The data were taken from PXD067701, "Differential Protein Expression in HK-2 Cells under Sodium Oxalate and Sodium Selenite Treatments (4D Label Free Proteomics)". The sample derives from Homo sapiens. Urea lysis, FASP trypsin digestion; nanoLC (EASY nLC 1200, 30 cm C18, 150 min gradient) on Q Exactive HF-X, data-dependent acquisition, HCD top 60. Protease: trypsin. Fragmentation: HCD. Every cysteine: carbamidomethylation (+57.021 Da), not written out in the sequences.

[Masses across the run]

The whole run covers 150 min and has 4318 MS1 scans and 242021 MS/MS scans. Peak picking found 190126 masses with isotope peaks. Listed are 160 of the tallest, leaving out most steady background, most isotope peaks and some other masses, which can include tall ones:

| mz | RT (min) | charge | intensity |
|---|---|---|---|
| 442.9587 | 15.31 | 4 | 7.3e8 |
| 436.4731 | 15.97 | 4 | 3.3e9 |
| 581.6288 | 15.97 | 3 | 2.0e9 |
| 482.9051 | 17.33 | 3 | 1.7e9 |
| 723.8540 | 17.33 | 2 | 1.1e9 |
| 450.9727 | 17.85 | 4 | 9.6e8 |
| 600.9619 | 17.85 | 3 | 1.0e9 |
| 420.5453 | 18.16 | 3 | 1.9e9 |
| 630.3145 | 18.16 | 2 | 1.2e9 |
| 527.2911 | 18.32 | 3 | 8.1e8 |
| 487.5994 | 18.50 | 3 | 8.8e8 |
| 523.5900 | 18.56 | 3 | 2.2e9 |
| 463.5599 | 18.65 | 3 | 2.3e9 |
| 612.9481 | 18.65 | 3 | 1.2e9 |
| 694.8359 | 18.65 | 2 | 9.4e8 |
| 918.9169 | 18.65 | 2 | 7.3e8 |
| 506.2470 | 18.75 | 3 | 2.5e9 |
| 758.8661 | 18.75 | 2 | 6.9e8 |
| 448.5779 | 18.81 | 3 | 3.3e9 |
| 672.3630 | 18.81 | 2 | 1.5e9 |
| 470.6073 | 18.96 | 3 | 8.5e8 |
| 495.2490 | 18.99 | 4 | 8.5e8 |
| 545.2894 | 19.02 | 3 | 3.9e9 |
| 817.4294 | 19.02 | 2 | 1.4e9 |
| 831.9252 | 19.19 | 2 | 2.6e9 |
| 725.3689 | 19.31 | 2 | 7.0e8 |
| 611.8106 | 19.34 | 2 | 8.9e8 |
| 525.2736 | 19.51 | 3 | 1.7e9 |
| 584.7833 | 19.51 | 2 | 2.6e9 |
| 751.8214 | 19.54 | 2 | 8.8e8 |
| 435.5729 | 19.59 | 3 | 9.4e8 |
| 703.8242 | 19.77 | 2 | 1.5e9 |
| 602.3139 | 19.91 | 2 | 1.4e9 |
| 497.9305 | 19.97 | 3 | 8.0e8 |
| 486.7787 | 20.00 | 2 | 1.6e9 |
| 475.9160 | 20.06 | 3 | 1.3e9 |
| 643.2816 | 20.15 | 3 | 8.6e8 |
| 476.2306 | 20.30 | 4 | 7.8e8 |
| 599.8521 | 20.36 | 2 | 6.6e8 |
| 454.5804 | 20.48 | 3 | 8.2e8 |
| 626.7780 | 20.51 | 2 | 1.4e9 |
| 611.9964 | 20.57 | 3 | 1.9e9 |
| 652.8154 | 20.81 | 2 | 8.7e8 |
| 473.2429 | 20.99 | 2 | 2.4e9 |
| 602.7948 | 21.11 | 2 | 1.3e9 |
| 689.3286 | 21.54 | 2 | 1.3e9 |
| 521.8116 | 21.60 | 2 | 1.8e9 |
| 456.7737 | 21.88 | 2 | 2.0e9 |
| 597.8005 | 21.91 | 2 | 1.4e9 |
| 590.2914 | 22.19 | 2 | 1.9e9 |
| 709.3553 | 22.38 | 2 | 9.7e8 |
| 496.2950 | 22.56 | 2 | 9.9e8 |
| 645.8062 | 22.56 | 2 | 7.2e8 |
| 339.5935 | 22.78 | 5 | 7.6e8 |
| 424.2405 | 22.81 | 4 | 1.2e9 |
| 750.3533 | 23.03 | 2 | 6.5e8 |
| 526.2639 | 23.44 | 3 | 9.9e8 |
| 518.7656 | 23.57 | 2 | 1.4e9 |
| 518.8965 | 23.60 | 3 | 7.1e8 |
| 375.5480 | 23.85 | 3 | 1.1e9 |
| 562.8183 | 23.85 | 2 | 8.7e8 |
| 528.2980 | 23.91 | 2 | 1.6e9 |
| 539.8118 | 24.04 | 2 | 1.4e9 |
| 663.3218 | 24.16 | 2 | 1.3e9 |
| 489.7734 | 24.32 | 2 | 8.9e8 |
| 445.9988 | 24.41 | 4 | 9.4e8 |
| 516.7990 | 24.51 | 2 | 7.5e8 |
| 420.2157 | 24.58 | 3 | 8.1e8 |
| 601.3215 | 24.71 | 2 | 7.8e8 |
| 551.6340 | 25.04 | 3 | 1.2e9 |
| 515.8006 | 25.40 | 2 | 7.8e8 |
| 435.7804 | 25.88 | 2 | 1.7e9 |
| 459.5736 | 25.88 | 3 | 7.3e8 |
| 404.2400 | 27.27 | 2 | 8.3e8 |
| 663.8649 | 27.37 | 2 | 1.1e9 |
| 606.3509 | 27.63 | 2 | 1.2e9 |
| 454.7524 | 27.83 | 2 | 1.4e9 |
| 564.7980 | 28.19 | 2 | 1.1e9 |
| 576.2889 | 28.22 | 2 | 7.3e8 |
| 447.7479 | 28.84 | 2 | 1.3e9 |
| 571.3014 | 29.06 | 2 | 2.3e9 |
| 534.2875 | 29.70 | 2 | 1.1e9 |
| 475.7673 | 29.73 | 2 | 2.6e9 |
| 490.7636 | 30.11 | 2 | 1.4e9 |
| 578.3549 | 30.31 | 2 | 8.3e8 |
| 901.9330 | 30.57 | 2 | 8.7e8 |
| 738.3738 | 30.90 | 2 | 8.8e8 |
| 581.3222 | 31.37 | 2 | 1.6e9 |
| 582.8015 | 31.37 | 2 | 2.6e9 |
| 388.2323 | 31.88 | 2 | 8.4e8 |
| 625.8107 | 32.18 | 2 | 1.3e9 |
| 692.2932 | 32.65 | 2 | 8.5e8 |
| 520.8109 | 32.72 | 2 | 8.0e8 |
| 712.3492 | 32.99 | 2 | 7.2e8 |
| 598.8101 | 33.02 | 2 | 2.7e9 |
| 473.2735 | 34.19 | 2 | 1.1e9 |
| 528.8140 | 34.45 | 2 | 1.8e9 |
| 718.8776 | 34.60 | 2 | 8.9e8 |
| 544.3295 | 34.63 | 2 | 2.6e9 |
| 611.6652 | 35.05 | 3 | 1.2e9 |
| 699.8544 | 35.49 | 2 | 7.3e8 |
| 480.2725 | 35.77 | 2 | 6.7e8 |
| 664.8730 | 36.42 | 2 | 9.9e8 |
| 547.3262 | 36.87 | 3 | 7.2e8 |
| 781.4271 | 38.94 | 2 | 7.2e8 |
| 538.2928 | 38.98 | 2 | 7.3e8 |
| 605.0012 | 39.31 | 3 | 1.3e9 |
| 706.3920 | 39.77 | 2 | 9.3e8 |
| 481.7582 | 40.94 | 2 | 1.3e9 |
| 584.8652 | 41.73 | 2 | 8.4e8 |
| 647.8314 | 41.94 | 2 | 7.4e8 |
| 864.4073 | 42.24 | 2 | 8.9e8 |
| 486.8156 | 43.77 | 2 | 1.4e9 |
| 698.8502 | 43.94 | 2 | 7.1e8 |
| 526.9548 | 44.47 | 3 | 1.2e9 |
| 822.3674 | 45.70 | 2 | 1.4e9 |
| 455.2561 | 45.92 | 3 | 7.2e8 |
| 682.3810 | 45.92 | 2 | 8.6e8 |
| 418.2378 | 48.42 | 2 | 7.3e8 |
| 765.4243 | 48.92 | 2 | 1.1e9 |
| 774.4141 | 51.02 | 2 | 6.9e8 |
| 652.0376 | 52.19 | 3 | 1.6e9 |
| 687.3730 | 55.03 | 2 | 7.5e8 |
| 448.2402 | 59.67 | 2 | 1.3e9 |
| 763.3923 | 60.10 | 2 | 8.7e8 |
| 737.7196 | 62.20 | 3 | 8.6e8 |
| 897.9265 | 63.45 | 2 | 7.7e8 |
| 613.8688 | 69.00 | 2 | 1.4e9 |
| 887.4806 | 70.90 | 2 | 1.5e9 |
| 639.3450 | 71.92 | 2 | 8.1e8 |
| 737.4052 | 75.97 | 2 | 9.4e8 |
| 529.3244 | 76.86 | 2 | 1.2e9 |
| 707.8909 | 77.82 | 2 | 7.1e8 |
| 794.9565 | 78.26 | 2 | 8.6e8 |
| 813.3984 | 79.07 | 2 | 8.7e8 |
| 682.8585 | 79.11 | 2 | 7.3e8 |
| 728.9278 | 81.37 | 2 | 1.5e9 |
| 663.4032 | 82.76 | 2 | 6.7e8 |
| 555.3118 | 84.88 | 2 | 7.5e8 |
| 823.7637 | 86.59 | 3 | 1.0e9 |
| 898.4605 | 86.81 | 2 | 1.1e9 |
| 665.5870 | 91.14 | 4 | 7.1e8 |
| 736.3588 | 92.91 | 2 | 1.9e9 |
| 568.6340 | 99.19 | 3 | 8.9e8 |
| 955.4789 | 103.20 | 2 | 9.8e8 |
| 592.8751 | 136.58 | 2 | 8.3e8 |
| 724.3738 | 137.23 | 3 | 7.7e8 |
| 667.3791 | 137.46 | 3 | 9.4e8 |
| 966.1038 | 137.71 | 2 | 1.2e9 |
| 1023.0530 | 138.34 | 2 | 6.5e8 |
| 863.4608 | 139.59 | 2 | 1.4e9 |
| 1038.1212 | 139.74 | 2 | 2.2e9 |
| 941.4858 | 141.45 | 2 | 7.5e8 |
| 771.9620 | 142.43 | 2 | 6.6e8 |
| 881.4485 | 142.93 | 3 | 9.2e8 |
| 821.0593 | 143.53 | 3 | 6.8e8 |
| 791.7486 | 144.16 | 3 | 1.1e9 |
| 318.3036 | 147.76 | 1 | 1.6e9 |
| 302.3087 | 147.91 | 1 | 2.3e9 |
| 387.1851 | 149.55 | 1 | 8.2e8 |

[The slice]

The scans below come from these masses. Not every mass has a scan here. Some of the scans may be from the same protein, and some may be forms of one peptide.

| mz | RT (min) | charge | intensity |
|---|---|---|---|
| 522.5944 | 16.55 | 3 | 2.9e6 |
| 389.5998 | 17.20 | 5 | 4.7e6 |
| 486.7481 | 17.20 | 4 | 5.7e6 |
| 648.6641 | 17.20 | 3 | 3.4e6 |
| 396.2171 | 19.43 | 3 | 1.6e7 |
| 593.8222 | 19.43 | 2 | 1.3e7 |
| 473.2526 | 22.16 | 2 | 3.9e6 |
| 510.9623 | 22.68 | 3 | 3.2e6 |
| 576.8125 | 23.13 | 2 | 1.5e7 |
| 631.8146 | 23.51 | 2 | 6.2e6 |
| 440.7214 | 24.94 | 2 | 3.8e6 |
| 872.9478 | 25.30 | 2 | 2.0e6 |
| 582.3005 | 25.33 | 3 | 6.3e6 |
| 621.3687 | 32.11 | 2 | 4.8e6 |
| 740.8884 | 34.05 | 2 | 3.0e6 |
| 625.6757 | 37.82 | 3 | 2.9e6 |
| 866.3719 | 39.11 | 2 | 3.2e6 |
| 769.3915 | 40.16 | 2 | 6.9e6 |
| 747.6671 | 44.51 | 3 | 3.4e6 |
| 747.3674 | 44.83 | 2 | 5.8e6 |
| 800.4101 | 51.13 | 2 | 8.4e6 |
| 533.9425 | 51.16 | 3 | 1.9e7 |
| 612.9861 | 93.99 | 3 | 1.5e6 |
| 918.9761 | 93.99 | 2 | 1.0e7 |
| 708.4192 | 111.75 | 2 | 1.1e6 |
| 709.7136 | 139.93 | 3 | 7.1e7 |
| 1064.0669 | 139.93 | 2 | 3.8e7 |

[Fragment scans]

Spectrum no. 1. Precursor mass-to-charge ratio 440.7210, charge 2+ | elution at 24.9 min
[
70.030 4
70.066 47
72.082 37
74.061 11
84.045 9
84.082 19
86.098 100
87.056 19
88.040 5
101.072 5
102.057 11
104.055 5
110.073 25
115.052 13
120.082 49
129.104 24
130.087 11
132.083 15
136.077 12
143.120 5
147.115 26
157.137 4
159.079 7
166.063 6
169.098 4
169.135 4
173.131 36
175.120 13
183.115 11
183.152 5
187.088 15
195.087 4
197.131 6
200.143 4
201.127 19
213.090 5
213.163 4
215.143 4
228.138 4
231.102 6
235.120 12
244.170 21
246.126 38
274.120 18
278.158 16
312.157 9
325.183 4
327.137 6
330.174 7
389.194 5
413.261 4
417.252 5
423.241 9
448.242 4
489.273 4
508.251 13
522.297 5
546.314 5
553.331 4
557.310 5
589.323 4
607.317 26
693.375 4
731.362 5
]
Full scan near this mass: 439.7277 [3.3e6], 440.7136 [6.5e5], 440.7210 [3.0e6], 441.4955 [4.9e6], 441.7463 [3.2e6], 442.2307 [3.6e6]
Match: SWVTEMK (95%)
Protein: Spectrin alpha chain, non-erythrocytic 1 (SPTAN1, Q13813)
Fragment ions: 72.082 -> imm V, 74.061 -> imm T, 84.045 -> imm E-H2O, 84.082 -> imm K-NH3, 102.057 -> imm E, 104.055 -> imm M, 129.104 -> y1-H2O, 130.087 -> y1-NH3, 147.115 -> y1, 246.126 -> a2, 274.120 -> b2, 278.158 -> y2, 389.194 -> y3-H2O, 508.251 -> y4, 607.317 -> y5

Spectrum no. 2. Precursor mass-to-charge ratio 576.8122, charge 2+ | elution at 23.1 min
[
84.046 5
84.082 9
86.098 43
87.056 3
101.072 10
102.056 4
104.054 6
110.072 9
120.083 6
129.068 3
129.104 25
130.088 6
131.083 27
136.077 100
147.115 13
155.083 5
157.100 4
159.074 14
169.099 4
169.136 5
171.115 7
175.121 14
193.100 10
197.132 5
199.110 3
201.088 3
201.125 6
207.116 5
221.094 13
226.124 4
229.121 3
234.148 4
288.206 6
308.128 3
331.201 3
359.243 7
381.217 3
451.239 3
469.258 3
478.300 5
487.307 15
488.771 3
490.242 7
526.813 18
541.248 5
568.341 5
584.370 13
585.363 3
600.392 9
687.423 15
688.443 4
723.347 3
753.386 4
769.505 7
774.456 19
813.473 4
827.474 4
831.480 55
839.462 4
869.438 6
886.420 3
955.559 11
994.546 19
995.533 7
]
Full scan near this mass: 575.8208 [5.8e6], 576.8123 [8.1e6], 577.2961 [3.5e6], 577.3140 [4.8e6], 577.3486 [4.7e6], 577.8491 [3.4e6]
Match: SAYGSSIQALR (99%)
Protein: Spectrin alpha chain, non-erythrocytic 1 (SPTAN1, Q13813)
Fragment ions: 84.046 -> imm Q-NH3, 86.098 -> imm L/I, 101.072 -> imm Q, 131.083 -> a2, 136.077 -> imm Y, 175.121 -> y1, 193.100 -> int. YG-CO, 201.125 -> int. SI, 221.094 -> int. YG, 288.206 -> y2, 308.128 -> int. YGS, 359.243 -> y3, 487.307 -> y4, 488.771 -> y9-H2O(2+), 600.392 -> y5, 687.423 -> y6, 774.456 -> y7, 813.473 -> y8-H2O, 831.480 -> y8, 994.546 -> y9

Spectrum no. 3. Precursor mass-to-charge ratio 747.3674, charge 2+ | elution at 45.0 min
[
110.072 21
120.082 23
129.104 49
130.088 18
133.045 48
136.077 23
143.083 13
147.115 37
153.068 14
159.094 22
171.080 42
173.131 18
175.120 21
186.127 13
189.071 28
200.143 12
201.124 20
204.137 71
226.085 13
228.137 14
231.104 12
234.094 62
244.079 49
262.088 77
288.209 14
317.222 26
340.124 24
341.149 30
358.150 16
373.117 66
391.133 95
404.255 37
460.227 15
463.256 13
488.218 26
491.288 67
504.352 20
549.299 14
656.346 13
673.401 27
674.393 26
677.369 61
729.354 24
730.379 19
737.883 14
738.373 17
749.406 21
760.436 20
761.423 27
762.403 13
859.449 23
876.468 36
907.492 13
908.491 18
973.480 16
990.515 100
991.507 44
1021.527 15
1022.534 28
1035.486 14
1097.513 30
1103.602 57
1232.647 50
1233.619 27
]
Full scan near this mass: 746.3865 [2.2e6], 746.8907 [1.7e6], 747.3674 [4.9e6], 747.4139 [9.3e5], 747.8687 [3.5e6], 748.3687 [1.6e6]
Match: CTELNQAWSSLGK (99%)
Protein: Spectrin alpha chain, non-erythrocytic 1 (SPTAN1, Q13813)
Fragment ions: 129.104 -> y1-H2O, 130.088 -> y1-NH3, 133.045 -> a1, 147.115 -> y1, 159.094 -> imm W, 173.131 -> int. SL-CO, 186.127 -> y2-H2O, 200.143 -> int. LN-CO, 201.124 -> int. SL, 204.137 -> y2, 228.137 -> int. LN, 234.094 -> a2, 244.079 -> b2-H2O, 262.088 -> b2, 317.222 -> y3, 373.117 -> b3-H2O, 391.133 -> b3, 404.255 -> y4, 491.288 -> y5, 677.369 -> y6, 859.449 -> y8-NH3, 876.468 -> y8, 973.480 -> y9-NH3, 990.515 -> y9, 1103.602 -> y10, 1232.647 -> y11

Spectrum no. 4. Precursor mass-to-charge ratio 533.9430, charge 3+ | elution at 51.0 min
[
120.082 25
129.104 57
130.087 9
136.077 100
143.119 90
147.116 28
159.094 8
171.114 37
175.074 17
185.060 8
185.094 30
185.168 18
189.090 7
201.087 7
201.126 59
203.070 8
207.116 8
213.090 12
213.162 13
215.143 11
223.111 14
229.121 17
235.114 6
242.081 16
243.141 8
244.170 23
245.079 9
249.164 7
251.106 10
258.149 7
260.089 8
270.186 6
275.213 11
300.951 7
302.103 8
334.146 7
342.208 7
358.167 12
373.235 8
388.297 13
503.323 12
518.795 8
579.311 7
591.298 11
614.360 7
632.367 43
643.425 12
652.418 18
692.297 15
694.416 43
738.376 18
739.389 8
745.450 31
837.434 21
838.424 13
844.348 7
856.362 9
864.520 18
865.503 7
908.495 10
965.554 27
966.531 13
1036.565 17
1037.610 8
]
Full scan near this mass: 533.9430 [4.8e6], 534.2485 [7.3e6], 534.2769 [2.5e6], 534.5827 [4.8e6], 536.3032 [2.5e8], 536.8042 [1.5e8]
Match: DPTSYAGYIEDLKK (99%)
Protein: Sodium/potassium-transporting ATPase subunit beta-3 (ATP1B3, P54709)
Fragment ions: 129.104 -> y1-H2O, 130.087 -> y1-NH3, 136.077 -> imm Y, 147.116 -> y1, 185.094 -> a2, 213.090 -> b2, 275.213 -> y2, 358.167 -> int. IED, 373.235 -> y6(2+), 388.297 -> y3, 503.323 -> y4, 518.795 -> y9(2+), 614.360 -> y5-H2O, 632.367 -> y5, 692.297 -> b7, 745.450 -> y6, 965.554 -> y8, 1036.565 -> y9

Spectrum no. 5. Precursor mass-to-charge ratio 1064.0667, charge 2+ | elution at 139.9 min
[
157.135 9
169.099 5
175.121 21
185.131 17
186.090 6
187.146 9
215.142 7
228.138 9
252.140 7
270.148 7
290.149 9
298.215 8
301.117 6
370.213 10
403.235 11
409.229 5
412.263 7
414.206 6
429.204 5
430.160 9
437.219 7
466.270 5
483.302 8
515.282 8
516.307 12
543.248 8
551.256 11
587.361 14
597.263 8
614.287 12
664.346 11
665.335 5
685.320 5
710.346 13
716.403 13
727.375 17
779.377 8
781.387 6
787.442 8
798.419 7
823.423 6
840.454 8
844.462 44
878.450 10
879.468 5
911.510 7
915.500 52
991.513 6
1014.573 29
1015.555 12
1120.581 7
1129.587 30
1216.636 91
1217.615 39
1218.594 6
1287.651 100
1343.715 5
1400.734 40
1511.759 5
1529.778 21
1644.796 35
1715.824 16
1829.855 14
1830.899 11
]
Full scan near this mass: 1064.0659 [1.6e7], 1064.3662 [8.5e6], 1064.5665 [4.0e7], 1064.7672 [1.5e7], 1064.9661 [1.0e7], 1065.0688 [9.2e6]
Match: ALINADELASDVAGAEALLDR (99%)
Protein: Spectrin alpha chain, non-erythrocytic 1 (SPTAN1, Q13813)
Fragment ions: 157.135 -> a2, 175.121 -> y1, 185.131 -> b2, 186.090 -> int. NA, 228.138 -> int. IN, 290.149 -> y2, 298.215 -> b3, 301.117 -> int. NAD, 403.235 -> y3, 412.263 -> b4, 414.206 -> int. INAD, 429.204 -> int. ADEL, 430.160 -> int. NADE, 466.270 -> b5-NH3, 483.302 -> b5, 516.307 -> y4, 587.361 -> y5, 710.346 -> b7-NH3, 716.403 -> y6, 727.375 -> b7, 787.442 -> y7, 823.423 -> b8-NH3, 840.454 -> b8, 844.462 -> y8, 911.510 -> b9, 915.500 -> y9, 1014.573 -> y10, 1129.587 -> y11, 1216.636 -> y12, 1287.651 -> y13, 1400.734 -> y14, 1511.759 -> y15-H2O, 1529.778 -> y15, 1644.796 -> y16, 1715.824 -> y17

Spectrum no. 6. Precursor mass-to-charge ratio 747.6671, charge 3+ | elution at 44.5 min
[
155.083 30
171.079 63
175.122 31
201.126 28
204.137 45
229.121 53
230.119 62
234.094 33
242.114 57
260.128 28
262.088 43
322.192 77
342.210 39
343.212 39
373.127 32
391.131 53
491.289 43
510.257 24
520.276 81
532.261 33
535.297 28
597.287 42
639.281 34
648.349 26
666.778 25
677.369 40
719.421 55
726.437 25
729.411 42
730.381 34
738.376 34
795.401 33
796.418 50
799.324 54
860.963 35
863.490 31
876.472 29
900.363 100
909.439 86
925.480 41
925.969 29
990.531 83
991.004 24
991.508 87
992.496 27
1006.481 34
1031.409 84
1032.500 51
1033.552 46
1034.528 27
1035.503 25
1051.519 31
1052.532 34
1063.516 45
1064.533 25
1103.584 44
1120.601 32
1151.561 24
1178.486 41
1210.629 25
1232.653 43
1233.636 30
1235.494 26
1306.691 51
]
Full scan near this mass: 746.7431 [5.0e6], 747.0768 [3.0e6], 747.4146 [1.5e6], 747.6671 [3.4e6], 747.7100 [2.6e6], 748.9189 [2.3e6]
Match: CIVHSPTNPGFMTCSDDFR (99%)
Protein: Cleavage stimulation factor subunit 1 (CSTF1, Q05048)
Fragment ions: 175.122 -> y1, 322.192 -> y2, 510.257 -> b4, 532.261 -> b10(2+), 597.287 -> b5, 639.281 -> y5, 666.778 -> y11(2+), 795.401 -> b7, 799.324 -> y6, 900.363 -> y7, 909.439 -> b8, 1006.481 -> b9, 1031.409 -> y8, 1063.516 -> b10, 1178.486 -> y9, 1235.494 -> y10
Probably mixed in: CTELNQAWSSLGK (2+, m/z 747.37): 204.137 -> y2, 262.088 -> b2, 391.131 -> b3, 491.289 -> y5, 677.369 -> y6, 876.472 -> y8

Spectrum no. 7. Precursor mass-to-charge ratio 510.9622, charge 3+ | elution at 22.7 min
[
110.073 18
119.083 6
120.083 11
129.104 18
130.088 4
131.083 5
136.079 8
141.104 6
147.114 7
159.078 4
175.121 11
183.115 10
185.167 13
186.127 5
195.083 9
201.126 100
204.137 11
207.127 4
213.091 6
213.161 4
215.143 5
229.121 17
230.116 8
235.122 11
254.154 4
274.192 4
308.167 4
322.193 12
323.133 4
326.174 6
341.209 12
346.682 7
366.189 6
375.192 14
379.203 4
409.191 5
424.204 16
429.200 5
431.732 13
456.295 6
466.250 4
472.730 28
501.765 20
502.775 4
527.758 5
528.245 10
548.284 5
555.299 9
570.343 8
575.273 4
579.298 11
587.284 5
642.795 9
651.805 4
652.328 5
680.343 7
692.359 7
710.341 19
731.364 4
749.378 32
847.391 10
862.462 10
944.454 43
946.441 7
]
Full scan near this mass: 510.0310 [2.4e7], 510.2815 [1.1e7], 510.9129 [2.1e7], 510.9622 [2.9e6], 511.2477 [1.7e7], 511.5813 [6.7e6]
Match: EHRPASALVNPLAR (75%)
Protein: Protein transport protein Sec16A (SEC16A, O15027), if the peptide is right
Fragment ions: 110.073 -> imm H, 175.121 -> y1, 366.189 -> b7-H2O(2+), 375.192 -> b7(2+), 431.732 -> b8(2+), 456.295 -> y4, 570.343 -> y5, 731.364 -> b7-H2O, 749.378 -> b7, 862.462 -> b8

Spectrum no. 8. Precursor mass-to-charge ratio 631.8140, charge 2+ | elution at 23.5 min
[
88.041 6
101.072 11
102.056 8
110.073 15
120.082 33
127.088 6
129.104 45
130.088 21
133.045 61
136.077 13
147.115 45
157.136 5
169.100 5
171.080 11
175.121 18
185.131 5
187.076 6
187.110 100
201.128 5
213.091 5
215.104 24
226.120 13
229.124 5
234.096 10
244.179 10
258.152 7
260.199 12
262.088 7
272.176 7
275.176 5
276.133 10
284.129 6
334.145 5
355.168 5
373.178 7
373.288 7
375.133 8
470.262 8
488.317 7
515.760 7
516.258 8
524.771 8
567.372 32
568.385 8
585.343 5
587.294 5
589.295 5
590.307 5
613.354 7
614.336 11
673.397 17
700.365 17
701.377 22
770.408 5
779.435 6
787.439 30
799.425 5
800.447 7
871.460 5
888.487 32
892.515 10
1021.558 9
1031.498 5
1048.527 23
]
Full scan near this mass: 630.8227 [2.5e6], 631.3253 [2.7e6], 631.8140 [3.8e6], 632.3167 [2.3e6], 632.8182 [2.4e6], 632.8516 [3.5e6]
Match: DVCTNGQDLIK (99%)
Protein: Spectrin alpha chain, non-erythrocytic 1 (SPTAN1, Q13813)
Fragment ions: 88.041 -> a1, 101.072 -> imm Q, 129.104 -> y1-H2O, 130.088 -> y1-NH3, 133.045 -> imm C(cam), 147.115 -> y1, 187.110 -> a2, 215.104 -> b2, 234.096 -> int. CT-CO, 260.199 -> y2, 262.088 -> int. CT, 373.288 -> y3, 375.133 -> b3, 488.317 -> y4, 515.760 -> y9-H2O(2+), 516.258 -> y9-NH3(2+), 524.771 -> y9(2+), 673.397 -> y6, 770.408 -> y7-NH3, 787.439 -> y7, 871.460 -> y8-NH3, 888.487 -> y8, 1031.498 -> y9-NH3, 1048.527 -> y9

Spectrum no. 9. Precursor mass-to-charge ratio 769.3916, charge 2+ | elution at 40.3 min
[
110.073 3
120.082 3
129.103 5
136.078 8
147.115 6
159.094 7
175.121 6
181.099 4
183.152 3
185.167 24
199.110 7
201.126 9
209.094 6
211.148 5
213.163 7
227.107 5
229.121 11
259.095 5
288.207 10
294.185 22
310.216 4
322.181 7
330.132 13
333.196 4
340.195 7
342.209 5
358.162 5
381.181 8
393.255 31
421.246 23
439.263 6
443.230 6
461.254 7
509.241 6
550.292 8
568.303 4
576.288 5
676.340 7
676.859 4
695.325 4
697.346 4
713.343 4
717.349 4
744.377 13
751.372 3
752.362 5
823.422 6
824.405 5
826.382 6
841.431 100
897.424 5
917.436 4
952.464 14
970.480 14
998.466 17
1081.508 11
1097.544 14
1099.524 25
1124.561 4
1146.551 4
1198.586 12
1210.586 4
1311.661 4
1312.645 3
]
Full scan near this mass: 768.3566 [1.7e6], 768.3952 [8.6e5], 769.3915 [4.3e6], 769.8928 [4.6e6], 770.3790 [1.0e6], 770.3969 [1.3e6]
Match: EPLVEEPPADQWK (99%)
Protein: NADH dehydrogenase [ubiquinone] 1 alpha subcomplex subunit 5 (NDUFA5, Q16718)
Fragment ions: 129.103 -> y1-H2O, 147.115 -> y1, 159.094 -> imm W, 183.152 -> int. PL-CO, 185.167 -> int. LV-CO, 199.110 -> a2, 201.126 -> int. VE-CO, 209.094 -> b2-H2O, 211.148 -> int. PL, 213.163 -> int. LV, 227.107 -> b2, 229.121 -> int. VE, 259.095 -> int. EE, 310.216 -> int. PLV, 322.181 -> b3-H2O, 333.196 -> y2, 340.195 -> b3, 342.209 -> int. LVE, 381.181 -> int. PPAD, 421.246 -> b4-H2O, 439.263 -> b4, 461.254 -> y3, 509.241 -> int. PPADQ, 550.292 -> b5-H2O, 568.303 -> b5, 576.288 -> y4, 695.325 -> int. PPADQW, 697.346 -> b6, 744.377 -> y6, 823.422 -> y7-H2O, 824.405 -> y7-NH3, 841.431 -> y7, 952.464 -> y8-H2O, 970.480 -> y8, 1081.508 -> y9-H2O, 1099.524 -> y9, 1198.586 -> y10, 1311.661 -> y11

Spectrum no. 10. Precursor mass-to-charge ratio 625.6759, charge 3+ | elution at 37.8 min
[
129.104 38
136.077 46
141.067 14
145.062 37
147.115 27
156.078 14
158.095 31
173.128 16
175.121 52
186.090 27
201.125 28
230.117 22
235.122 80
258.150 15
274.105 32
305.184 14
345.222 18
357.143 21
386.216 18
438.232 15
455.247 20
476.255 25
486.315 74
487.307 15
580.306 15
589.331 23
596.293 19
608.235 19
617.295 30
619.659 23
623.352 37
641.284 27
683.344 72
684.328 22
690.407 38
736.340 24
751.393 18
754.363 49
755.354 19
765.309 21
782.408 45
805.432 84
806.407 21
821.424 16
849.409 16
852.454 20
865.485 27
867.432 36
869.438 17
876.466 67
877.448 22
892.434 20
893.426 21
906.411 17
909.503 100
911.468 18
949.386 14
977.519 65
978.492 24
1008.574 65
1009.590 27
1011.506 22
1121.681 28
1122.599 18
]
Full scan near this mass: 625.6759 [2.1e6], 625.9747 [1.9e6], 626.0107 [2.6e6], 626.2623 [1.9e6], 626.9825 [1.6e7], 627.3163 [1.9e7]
Match: HPSGDFILVGTQHPTLR (90%)
Protein: Cleavage stimulation factor subunit 1 (CSTF1, Q05048)
Fragment ions: 158.095 -> y1-NH3, 175.121 -> y1, 235.122 -> b2, 258.150 -> int. VGT, 357.143 -> int. PSGD, 455.247 -> y8(2+), 486.315 -> y4, 641.284 -> b6, 736.340 -> b7-H2O, 754.363 -> b7, 867.432 -> b8, 909.503 -> y8, 1008.574 -> y9

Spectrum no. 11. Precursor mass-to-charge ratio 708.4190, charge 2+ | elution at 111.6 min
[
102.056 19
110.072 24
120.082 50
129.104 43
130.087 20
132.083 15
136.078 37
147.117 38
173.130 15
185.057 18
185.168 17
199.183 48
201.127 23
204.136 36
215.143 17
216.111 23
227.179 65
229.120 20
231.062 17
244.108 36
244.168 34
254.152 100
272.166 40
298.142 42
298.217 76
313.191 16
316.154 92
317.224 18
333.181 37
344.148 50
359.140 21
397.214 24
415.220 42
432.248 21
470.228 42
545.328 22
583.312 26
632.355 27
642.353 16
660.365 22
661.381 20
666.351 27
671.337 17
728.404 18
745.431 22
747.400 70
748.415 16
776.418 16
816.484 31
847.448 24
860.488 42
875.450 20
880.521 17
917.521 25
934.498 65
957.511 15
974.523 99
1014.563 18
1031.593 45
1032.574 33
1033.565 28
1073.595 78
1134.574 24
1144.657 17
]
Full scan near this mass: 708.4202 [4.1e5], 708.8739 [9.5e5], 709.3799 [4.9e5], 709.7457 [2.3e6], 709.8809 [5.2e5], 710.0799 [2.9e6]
Match: GTLLNTAISEVIGK (99%)
Protein: Centromere/kinetochore protein zw10 homolog (ZW10, O43264)
Fragment ions: 102.056 -> imm E, 129.104 -> y1-H2O, 130.087 -> y1-NH3, 204.136 -> y2, 244.168 -> a3, 254.152 -> b3-H2O, 272.166 -> b3, 317.224 -> y3, 545.328 -> y5, 583.312 -> b6-NH3, 632.355 -> y6, 745.431 -> y7, 816.484 -> y8, 917.521 -> y9, 1014.563 -> y10-NH3, 1031.593 -> y10, 1144.657 -> y11

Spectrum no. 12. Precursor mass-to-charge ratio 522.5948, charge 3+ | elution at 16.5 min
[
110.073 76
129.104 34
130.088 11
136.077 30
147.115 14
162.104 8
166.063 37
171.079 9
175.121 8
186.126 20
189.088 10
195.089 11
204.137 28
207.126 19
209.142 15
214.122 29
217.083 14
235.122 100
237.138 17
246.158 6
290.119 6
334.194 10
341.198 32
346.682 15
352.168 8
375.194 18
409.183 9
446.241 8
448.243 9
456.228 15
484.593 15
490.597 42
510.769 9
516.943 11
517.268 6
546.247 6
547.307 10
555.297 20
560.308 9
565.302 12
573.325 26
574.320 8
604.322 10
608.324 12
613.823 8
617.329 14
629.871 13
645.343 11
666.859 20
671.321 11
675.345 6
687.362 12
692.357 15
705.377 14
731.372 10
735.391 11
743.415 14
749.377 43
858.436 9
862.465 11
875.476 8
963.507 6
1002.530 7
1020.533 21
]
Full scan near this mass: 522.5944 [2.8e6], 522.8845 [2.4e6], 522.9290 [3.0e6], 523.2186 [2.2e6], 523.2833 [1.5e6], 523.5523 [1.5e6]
Match: TDEAYKDPSNLQGK (80%)
Protein: Spectrin alpha chain, non-erythrocytic 1 (SPTAN1, Q13813), if the peptide is right
Fragment ions: 129.104 -> y1-H2O, 130.088 -> y1-NH3, 136.077 -> imm Y, 147.115 -> y1, 186.126 -> y2-H2O, 189.088 -> a2, 204.137 -> y2, 217.083 -> b2, 675.345 -> y12(2+), 743.415 -> y7, 858.436 -> y8

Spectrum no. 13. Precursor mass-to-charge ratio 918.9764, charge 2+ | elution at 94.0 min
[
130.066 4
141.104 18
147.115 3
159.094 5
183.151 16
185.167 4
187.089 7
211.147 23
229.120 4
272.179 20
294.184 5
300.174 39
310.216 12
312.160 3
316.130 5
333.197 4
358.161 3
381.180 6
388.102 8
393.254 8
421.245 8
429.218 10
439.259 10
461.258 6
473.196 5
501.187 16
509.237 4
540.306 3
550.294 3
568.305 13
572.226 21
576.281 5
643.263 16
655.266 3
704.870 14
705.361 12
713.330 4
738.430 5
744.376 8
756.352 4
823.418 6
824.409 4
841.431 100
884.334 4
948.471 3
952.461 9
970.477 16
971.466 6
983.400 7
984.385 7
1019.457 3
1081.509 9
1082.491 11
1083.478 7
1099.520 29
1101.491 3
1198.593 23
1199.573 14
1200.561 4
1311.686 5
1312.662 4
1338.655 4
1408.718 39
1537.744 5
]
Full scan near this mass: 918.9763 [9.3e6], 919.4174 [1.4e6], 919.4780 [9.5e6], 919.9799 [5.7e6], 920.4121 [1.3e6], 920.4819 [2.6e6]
Relative to scan 9, this peptide measures about 299.17 Da heavier. Recurring here: scan 9's y3, y4, y6, y7, y8, y9, y10 and y11. Moved by the same mass: that scan's b4 to 738.430 (b6 here).
Match: LWEPLVEEPPADQWK (99%)
Protein: NADH dehydrogenase [ubiquinone] 1 alpha subcomplex subunit 5 (NDUFA5, Q16718)
Fragment ions: 147.115 -> y1, 159.094 -> imm W, 183.151 -> int. PL-CO, 211.147 -> int. PL, 229.120 -> int. VE, 272.179 -> a2, 300.174 -> b2, 310.216 -> int. PLV, 333.197 -> y2, 381.180 -> int. PPAD, 429.218 -> b3, 439.259 -> int. EPLV, 461.258 -> y3, 568.305 -> int. PLVEE, 576.281 -> y4, 704.870 -> y12(2+), 738.430 -> b6, 744.376 -> y6, 823.418 -> y7-H2O, 824.409 -> y7-NH3, 841.431 -> y7, 952.461 -> y8-H2O, 970.477 -> y8, 1081.509 -> y9-H2O, 1082.491 -> y9-NH3, 1099.520 -> y9, 1198.593 -> y10, 1311.686 -> y11, 1408.718 -> y12

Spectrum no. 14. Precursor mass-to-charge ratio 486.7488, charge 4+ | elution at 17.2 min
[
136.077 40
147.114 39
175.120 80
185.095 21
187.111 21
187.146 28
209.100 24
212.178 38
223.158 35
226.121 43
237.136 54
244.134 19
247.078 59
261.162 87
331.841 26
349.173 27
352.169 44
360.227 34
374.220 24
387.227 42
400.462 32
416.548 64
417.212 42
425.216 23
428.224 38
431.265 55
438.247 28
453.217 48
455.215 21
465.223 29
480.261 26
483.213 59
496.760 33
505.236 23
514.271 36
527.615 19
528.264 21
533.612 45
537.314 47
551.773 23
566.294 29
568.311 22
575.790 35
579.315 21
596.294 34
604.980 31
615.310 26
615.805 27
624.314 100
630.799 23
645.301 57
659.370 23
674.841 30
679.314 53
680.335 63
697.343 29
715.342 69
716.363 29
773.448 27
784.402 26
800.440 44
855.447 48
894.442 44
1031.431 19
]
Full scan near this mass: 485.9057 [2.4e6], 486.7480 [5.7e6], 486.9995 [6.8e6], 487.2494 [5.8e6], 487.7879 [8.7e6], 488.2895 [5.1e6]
Match: MDVHITPGTHASEHAVNK (99%)
Protein: Cytosolic iron-sulfur assembly component 2B (CIAO2B, Q9Y3D0)
Fragment ions: 147.114 -> y1, 244.134 -> y2-NH3, 247.078 -> b2, 261.162 -> y2, 349.173 -> b6(2+), 360.227 -> y3, 400.462 -> y15(4+), 416.548 -> y12(3+), 417.212 -> b8-H2O(2+), 428.224 -> y8(2+), 431.265 -> y4, 455.215 -> a4, 483.213 -> b4, 496.760 -> y9(2+), 505.236 -> b14(3+), 533.612 -> y15(3+), 575.790 -> y11(2+), 596.294 -> b5, 604.980 -> y17(3+), 615.310 -> y12-H2O(2+), 615.805 -> y12-NH3(2+), 624.314 -> y12(2+), 674.841 -> y13(2+), 680.335 -> y6-NH3, 697.343 -> b6, 784.402 -> y7, 855.447 -> y8

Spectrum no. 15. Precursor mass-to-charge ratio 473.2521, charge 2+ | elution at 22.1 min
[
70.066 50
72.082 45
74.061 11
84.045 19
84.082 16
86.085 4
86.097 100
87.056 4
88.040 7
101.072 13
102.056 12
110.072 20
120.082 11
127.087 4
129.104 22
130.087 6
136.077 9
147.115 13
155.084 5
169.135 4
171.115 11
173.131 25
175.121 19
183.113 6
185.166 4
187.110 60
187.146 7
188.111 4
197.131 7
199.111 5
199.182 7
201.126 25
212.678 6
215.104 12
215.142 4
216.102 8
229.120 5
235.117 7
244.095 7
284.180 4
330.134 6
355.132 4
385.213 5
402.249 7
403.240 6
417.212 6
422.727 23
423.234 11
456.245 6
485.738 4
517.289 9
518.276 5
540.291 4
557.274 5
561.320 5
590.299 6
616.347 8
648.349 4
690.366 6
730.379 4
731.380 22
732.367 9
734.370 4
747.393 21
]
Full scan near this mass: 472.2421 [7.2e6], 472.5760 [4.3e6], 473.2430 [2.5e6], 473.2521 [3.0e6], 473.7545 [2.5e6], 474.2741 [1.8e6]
Match: TPGELCIR (80%)
Protein: Medium-chain acyl-CoA ligase ACSF2, mitochondrial (ACSF2, Q96CM8), if the peptide is right
Fragment ions: 70.066 -> imm P, 74.061 -> a1, 84.045 -> imm E-H2O, 86.097 -> imm L/I, 102.056 -> imm E, 171.115 -> a2, 175.121 -> y1, 199.111 -> b2, 422.727 -> y7(2+), 561.320 -> y4, 690.366 -> y5, 747.393 -> y6

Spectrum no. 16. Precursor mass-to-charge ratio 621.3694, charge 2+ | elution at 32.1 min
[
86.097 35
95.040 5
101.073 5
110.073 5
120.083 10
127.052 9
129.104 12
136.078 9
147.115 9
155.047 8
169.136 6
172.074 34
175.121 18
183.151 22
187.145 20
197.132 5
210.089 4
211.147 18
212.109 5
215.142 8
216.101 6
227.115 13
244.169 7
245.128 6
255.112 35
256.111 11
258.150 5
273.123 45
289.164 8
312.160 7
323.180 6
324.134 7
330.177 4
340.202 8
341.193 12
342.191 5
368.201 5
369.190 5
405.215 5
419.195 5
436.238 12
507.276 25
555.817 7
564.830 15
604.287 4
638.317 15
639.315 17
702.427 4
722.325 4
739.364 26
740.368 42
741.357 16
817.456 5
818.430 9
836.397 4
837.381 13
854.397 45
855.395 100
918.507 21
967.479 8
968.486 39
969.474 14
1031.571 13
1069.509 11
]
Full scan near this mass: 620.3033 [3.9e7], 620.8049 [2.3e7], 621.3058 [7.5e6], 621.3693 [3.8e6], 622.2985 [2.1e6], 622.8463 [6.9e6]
Match: LPLTDSQIVQK (85%)
Protein: Apoptotic chromatin condensation inducer in the nucleus (ACIN1, Q9UKV3)
Fragment ions: 86.097 -> imm L/I, 101.073 -> imm Q, 129.104 -> y1-H2O, 147.115 -> y1, 183.151 -> a2, 211.147 -> b2, 258.150 -> y2-NH3, 555.817 -> y10-H2O(2+), 564.830 -> y10(2+), 702.427 -> y6, 817.456 -> y7, 918.507 -> y8

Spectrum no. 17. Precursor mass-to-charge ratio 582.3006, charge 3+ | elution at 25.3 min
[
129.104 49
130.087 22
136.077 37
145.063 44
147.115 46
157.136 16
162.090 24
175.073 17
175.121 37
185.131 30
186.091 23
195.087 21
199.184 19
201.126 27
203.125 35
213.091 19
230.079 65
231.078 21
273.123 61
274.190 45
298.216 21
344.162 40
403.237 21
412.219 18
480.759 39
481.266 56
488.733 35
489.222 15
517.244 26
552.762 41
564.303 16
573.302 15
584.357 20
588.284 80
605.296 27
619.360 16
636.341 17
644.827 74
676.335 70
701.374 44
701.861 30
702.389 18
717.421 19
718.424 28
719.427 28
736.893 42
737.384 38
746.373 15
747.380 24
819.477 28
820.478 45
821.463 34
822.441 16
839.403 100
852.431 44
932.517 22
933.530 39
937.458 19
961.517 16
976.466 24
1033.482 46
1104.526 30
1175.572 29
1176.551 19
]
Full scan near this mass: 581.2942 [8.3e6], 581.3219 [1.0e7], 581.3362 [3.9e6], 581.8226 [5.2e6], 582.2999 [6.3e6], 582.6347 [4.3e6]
Match: SGQALLAAGHYASDEVR (99%)
Protein: Spectrin alpha chain, non-erythrocytic 1 (SPTAN1, Q13813)
Fragment ions: 136.077 -> imm Y, 145.063 -> b2, 175.121 -> y1, 273.123 -> b3, 274.190 -> y2, 298.216 -> int. ALL, 344.162 -> b4, 403.237 -> y3, 488.733 -> y8(2+), 517.244 -> y9(2+), 552.762 -> y10(2+), 588.284 -> y11(2+), 605.296 -> y5, 644.827 -> y12(2+), 676.335 -> y6, 701.374 -> y13(2+), 736.893 -> y14(2+), 839.403 -> y7, 976.466 -> y8, 1033.482 -> y9, 1104.526 -> y10, 1175.572 -> y11

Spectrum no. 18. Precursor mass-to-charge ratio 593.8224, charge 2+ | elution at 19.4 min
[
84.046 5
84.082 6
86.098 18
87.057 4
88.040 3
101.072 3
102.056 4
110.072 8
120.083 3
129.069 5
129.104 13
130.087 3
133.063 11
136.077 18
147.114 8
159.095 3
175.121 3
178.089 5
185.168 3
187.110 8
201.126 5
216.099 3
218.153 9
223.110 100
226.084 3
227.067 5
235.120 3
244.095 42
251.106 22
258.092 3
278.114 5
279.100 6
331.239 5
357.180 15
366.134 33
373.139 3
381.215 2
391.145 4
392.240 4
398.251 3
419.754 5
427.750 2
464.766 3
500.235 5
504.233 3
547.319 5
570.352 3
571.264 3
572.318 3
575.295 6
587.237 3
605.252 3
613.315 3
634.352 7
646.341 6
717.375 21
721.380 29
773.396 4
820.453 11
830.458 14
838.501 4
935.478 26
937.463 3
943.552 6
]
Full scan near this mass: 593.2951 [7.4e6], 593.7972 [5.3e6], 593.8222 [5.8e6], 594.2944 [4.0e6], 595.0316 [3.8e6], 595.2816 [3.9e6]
Match: DQLIAAGHYAK (99%)
Protein: Spectrin alpha chain, non-erythrocytic 1 (SPTAN1, Q13813)
Fragment ions: 84.046 -> imm Q-NH3, 84.082 -> imm K-NH3, 86.098 -> imm L/I, 88.040 -> a1, 101.072 -> imm Q, 110.072 -> imm H, 129.104 -> y1-H2O, 130.087 -> y1-NH3, 136.077 -> imm Y, 147.114 -> y1, 201.126 -> y2-NH3, 216.099 -> a2, 218.153 -> y2, 226.084 -> b2-H2O, 227.067 -> b2-NH3, 244.095 -> b2, 357.180 -> b3, 381.215 -> y3, 575.295 -> y5, 646.341 -> y6, 717.375 -> y7, 830.458 -> y8, 943.552 -> y9

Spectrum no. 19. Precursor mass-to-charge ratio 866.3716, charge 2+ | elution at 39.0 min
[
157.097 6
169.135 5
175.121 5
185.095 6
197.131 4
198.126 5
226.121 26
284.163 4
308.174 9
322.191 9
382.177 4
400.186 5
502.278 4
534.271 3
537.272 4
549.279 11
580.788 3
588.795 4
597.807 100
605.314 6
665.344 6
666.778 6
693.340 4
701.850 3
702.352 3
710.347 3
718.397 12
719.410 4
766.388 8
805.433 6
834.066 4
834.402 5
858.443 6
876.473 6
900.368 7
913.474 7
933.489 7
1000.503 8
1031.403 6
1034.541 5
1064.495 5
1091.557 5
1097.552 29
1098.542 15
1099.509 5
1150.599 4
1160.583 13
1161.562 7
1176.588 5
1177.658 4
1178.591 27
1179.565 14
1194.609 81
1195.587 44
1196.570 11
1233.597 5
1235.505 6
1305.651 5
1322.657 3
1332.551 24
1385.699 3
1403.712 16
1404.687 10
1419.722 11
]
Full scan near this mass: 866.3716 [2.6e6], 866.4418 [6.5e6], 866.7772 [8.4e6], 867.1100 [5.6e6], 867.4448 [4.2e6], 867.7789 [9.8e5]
Compared with scan 6, the neutral mass is about 509.25 Da lighter. Recurring here: that scan's y1, y2, y7, y8, y10 and y11(2+). Shifted by that mass: scan 6's b8 to 400.186 (b4 here).
Match: SPTNPGFMTCSDDFR (90%)
Protein: Cleavage stimulation factor subunit 1 (CSTF1, Q05048)
Fragment ions: 157.097 -> a2, 175.121 -> y1, 185.095 -> b2, 322.191 -> y2, 382.177 -> b4-H2O, 400.186 -> b4, 666.778 -> y11(2+), 900.368 -> y7, 1031.403 -> y8, 1235.505 -> y10, 1332.551 -> y11

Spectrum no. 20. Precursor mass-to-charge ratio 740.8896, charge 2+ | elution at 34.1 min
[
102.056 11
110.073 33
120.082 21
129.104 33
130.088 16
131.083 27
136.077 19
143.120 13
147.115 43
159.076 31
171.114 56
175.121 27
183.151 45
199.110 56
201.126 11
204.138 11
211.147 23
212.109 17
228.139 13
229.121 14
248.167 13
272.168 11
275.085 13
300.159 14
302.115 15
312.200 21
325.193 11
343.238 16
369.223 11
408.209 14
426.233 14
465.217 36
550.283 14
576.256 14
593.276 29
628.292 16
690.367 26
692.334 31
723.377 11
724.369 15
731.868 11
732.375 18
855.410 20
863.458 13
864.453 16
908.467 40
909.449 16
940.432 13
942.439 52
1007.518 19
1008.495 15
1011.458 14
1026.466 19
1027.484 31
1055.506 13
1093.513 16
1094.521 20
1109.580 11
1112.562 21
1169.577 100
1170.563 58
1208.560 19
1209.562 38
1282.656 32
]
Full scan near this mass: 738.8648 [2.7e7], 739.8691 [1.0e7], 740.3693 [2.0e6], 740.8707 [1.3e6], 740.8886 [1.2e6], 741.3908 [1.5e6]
Match: TPIGGLSYVQGCTK (99%)
Protein: Medium-chain acyl-CoA ligase ACSF2, mitochondrial (ACSF2, Q96CM8)
Fragment ions: 129.104 -> y1-H2O, 130.088 -> y1-NH3, 136.077 -> imm Y, 147.115 -> y1, 171.114 -> a2, 183.151 -> int. PI-CO, 199.110 -> b2, 201.126 -> int. LS, 211.147 -> int. PI, 248.167 -> y2, 312.200 -> b3, 369.223 -> b4, 426.233 -> b5, 465.217 -> y4, 576.256 -> y5-NH3, 593.276 -> y5, 690.367 -> y13(2+), 692.334 -> y6, 731.868 -> p-H2O(2+), 732.375 -> p-NH3(2+), 855.410 -> y7, 942.439 -> y8, 1055.506 -> y9, 1094.521 -> y10-H2O, 1112.562 -> y10, 1169.577 -> y11, 1282.656 -> y12

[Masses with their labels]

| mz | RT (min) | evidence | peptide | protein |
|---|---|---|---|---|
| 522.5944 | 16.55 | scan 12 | TDEAYKDPSNLQGK (uncertain) | SPTAN1, if the peptide is right |
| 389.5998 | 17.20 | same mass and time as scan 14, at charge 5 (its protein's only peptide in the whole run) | MDVHITPGTHASEHAVNK | CIAO2B (rests on one peptide) |
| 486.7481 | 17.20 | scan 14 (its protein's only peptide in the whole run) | MDVHITPGTHASEHAVNK | CIAO2B (rests on one peptide) |
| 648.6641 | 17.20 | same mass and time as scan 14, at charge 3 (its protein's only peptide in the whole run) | MDVHITPGTHASEHAVNK | CIAO2B (rests on one peptide) |
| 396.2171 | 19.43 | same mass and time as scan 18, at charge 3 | DQLIAAGHYAK | SPTAN1 |
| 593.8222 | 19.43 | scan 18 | DQLIAAGHYAK | SPTAN1 |
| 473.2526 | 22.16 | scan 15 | TPGELCIR (uncertain) | ACSF2, if the peptide is right |
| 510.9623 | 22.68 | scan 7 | EHRPASALVNPLAR (uncertain) | SEC16A, if the peptide is right |
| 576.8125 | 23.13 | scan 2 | SAYGSSIQALR | SPTAN1 |
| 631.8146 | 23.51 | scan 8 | DVCTNGQDLIK | SPTAN1 |
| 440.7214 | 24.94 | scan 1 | SWVTEMK | SPTAN1 |
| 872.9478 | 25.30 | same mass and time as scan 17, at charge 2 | SGQALLAAGHYASDEVR | SPTAN1 |
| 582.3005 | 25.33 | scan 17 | SGQALLAAGHYASDEVR | SPTAN1 |
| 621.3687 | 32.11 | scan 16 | LPLTDSQIVQK | ACIN1 |
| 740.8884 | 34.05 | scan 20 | TPIGGLSYVQGCTK | ACSF2 |
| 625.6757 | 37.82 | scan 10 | HPSGDFILVGTQHPTLR | CSTF1 |
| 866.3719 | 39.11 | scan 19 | SPTNPGFMTCSDDFR | CSTF1 |
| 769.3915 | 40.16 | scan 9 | EPLVEEPPADQWK | NDUFA5 |
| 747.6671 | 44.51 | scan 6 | CIVHSPTNPGFMTCSDDFR | CSTF1 |
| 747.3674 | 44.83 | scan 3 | CTELNQAWSSLGK | SPTAN1 |
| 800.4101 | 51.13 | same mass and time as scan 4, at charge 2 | DPTSYAGYIEDLKK | ATP1B3 |
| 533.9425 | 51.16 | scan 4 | DPTSYAGYIEDLKK | ATP1B3 |
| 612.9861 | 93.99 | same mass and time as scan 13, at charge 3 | LWEPLVEEPPADQWK | NDUFA5 |
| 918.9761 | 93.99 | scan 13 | LWEPLVEEPPADQWK | NDUFA5 |
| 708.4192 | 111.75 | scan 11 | GTLLNTAISEVIGK | ZW10 |
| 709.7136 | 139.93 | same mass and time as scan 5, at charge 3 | ALINADELASDVAGAEALLDR | SPTAN1 |
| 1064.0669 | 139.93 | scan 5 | ALINADELASDVAGAEALLDR | SPTAN1 |

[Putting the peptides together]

- Scans 1, 2, 3, 5, 8, 17 and 18: 7 peptides of Spectrin alpha chain, non-erythrocytic 1 (SPTAN1, Q13813). These scans cover residues 375-402, 423-439, 940-950, 1314-1326, 1509-1519 and 1928-1938 of its 2472 residues. Scan 12 may belong here too.
- Scans 6, 10 and 19: 3 peptides of Cleavage stimulation factor subunit 1 (CSTF1, Q05048). These scans cover residues 226-242 and 402-420 of its 431 residues.
- Scans 9 and 13: 2 peptides of NADH dehydrogenase [ubiquinone] 1 alpha subcomplex subunit 5 (NDUFA5, Q16718). These scans cover residues 99-113 of its 116 residues.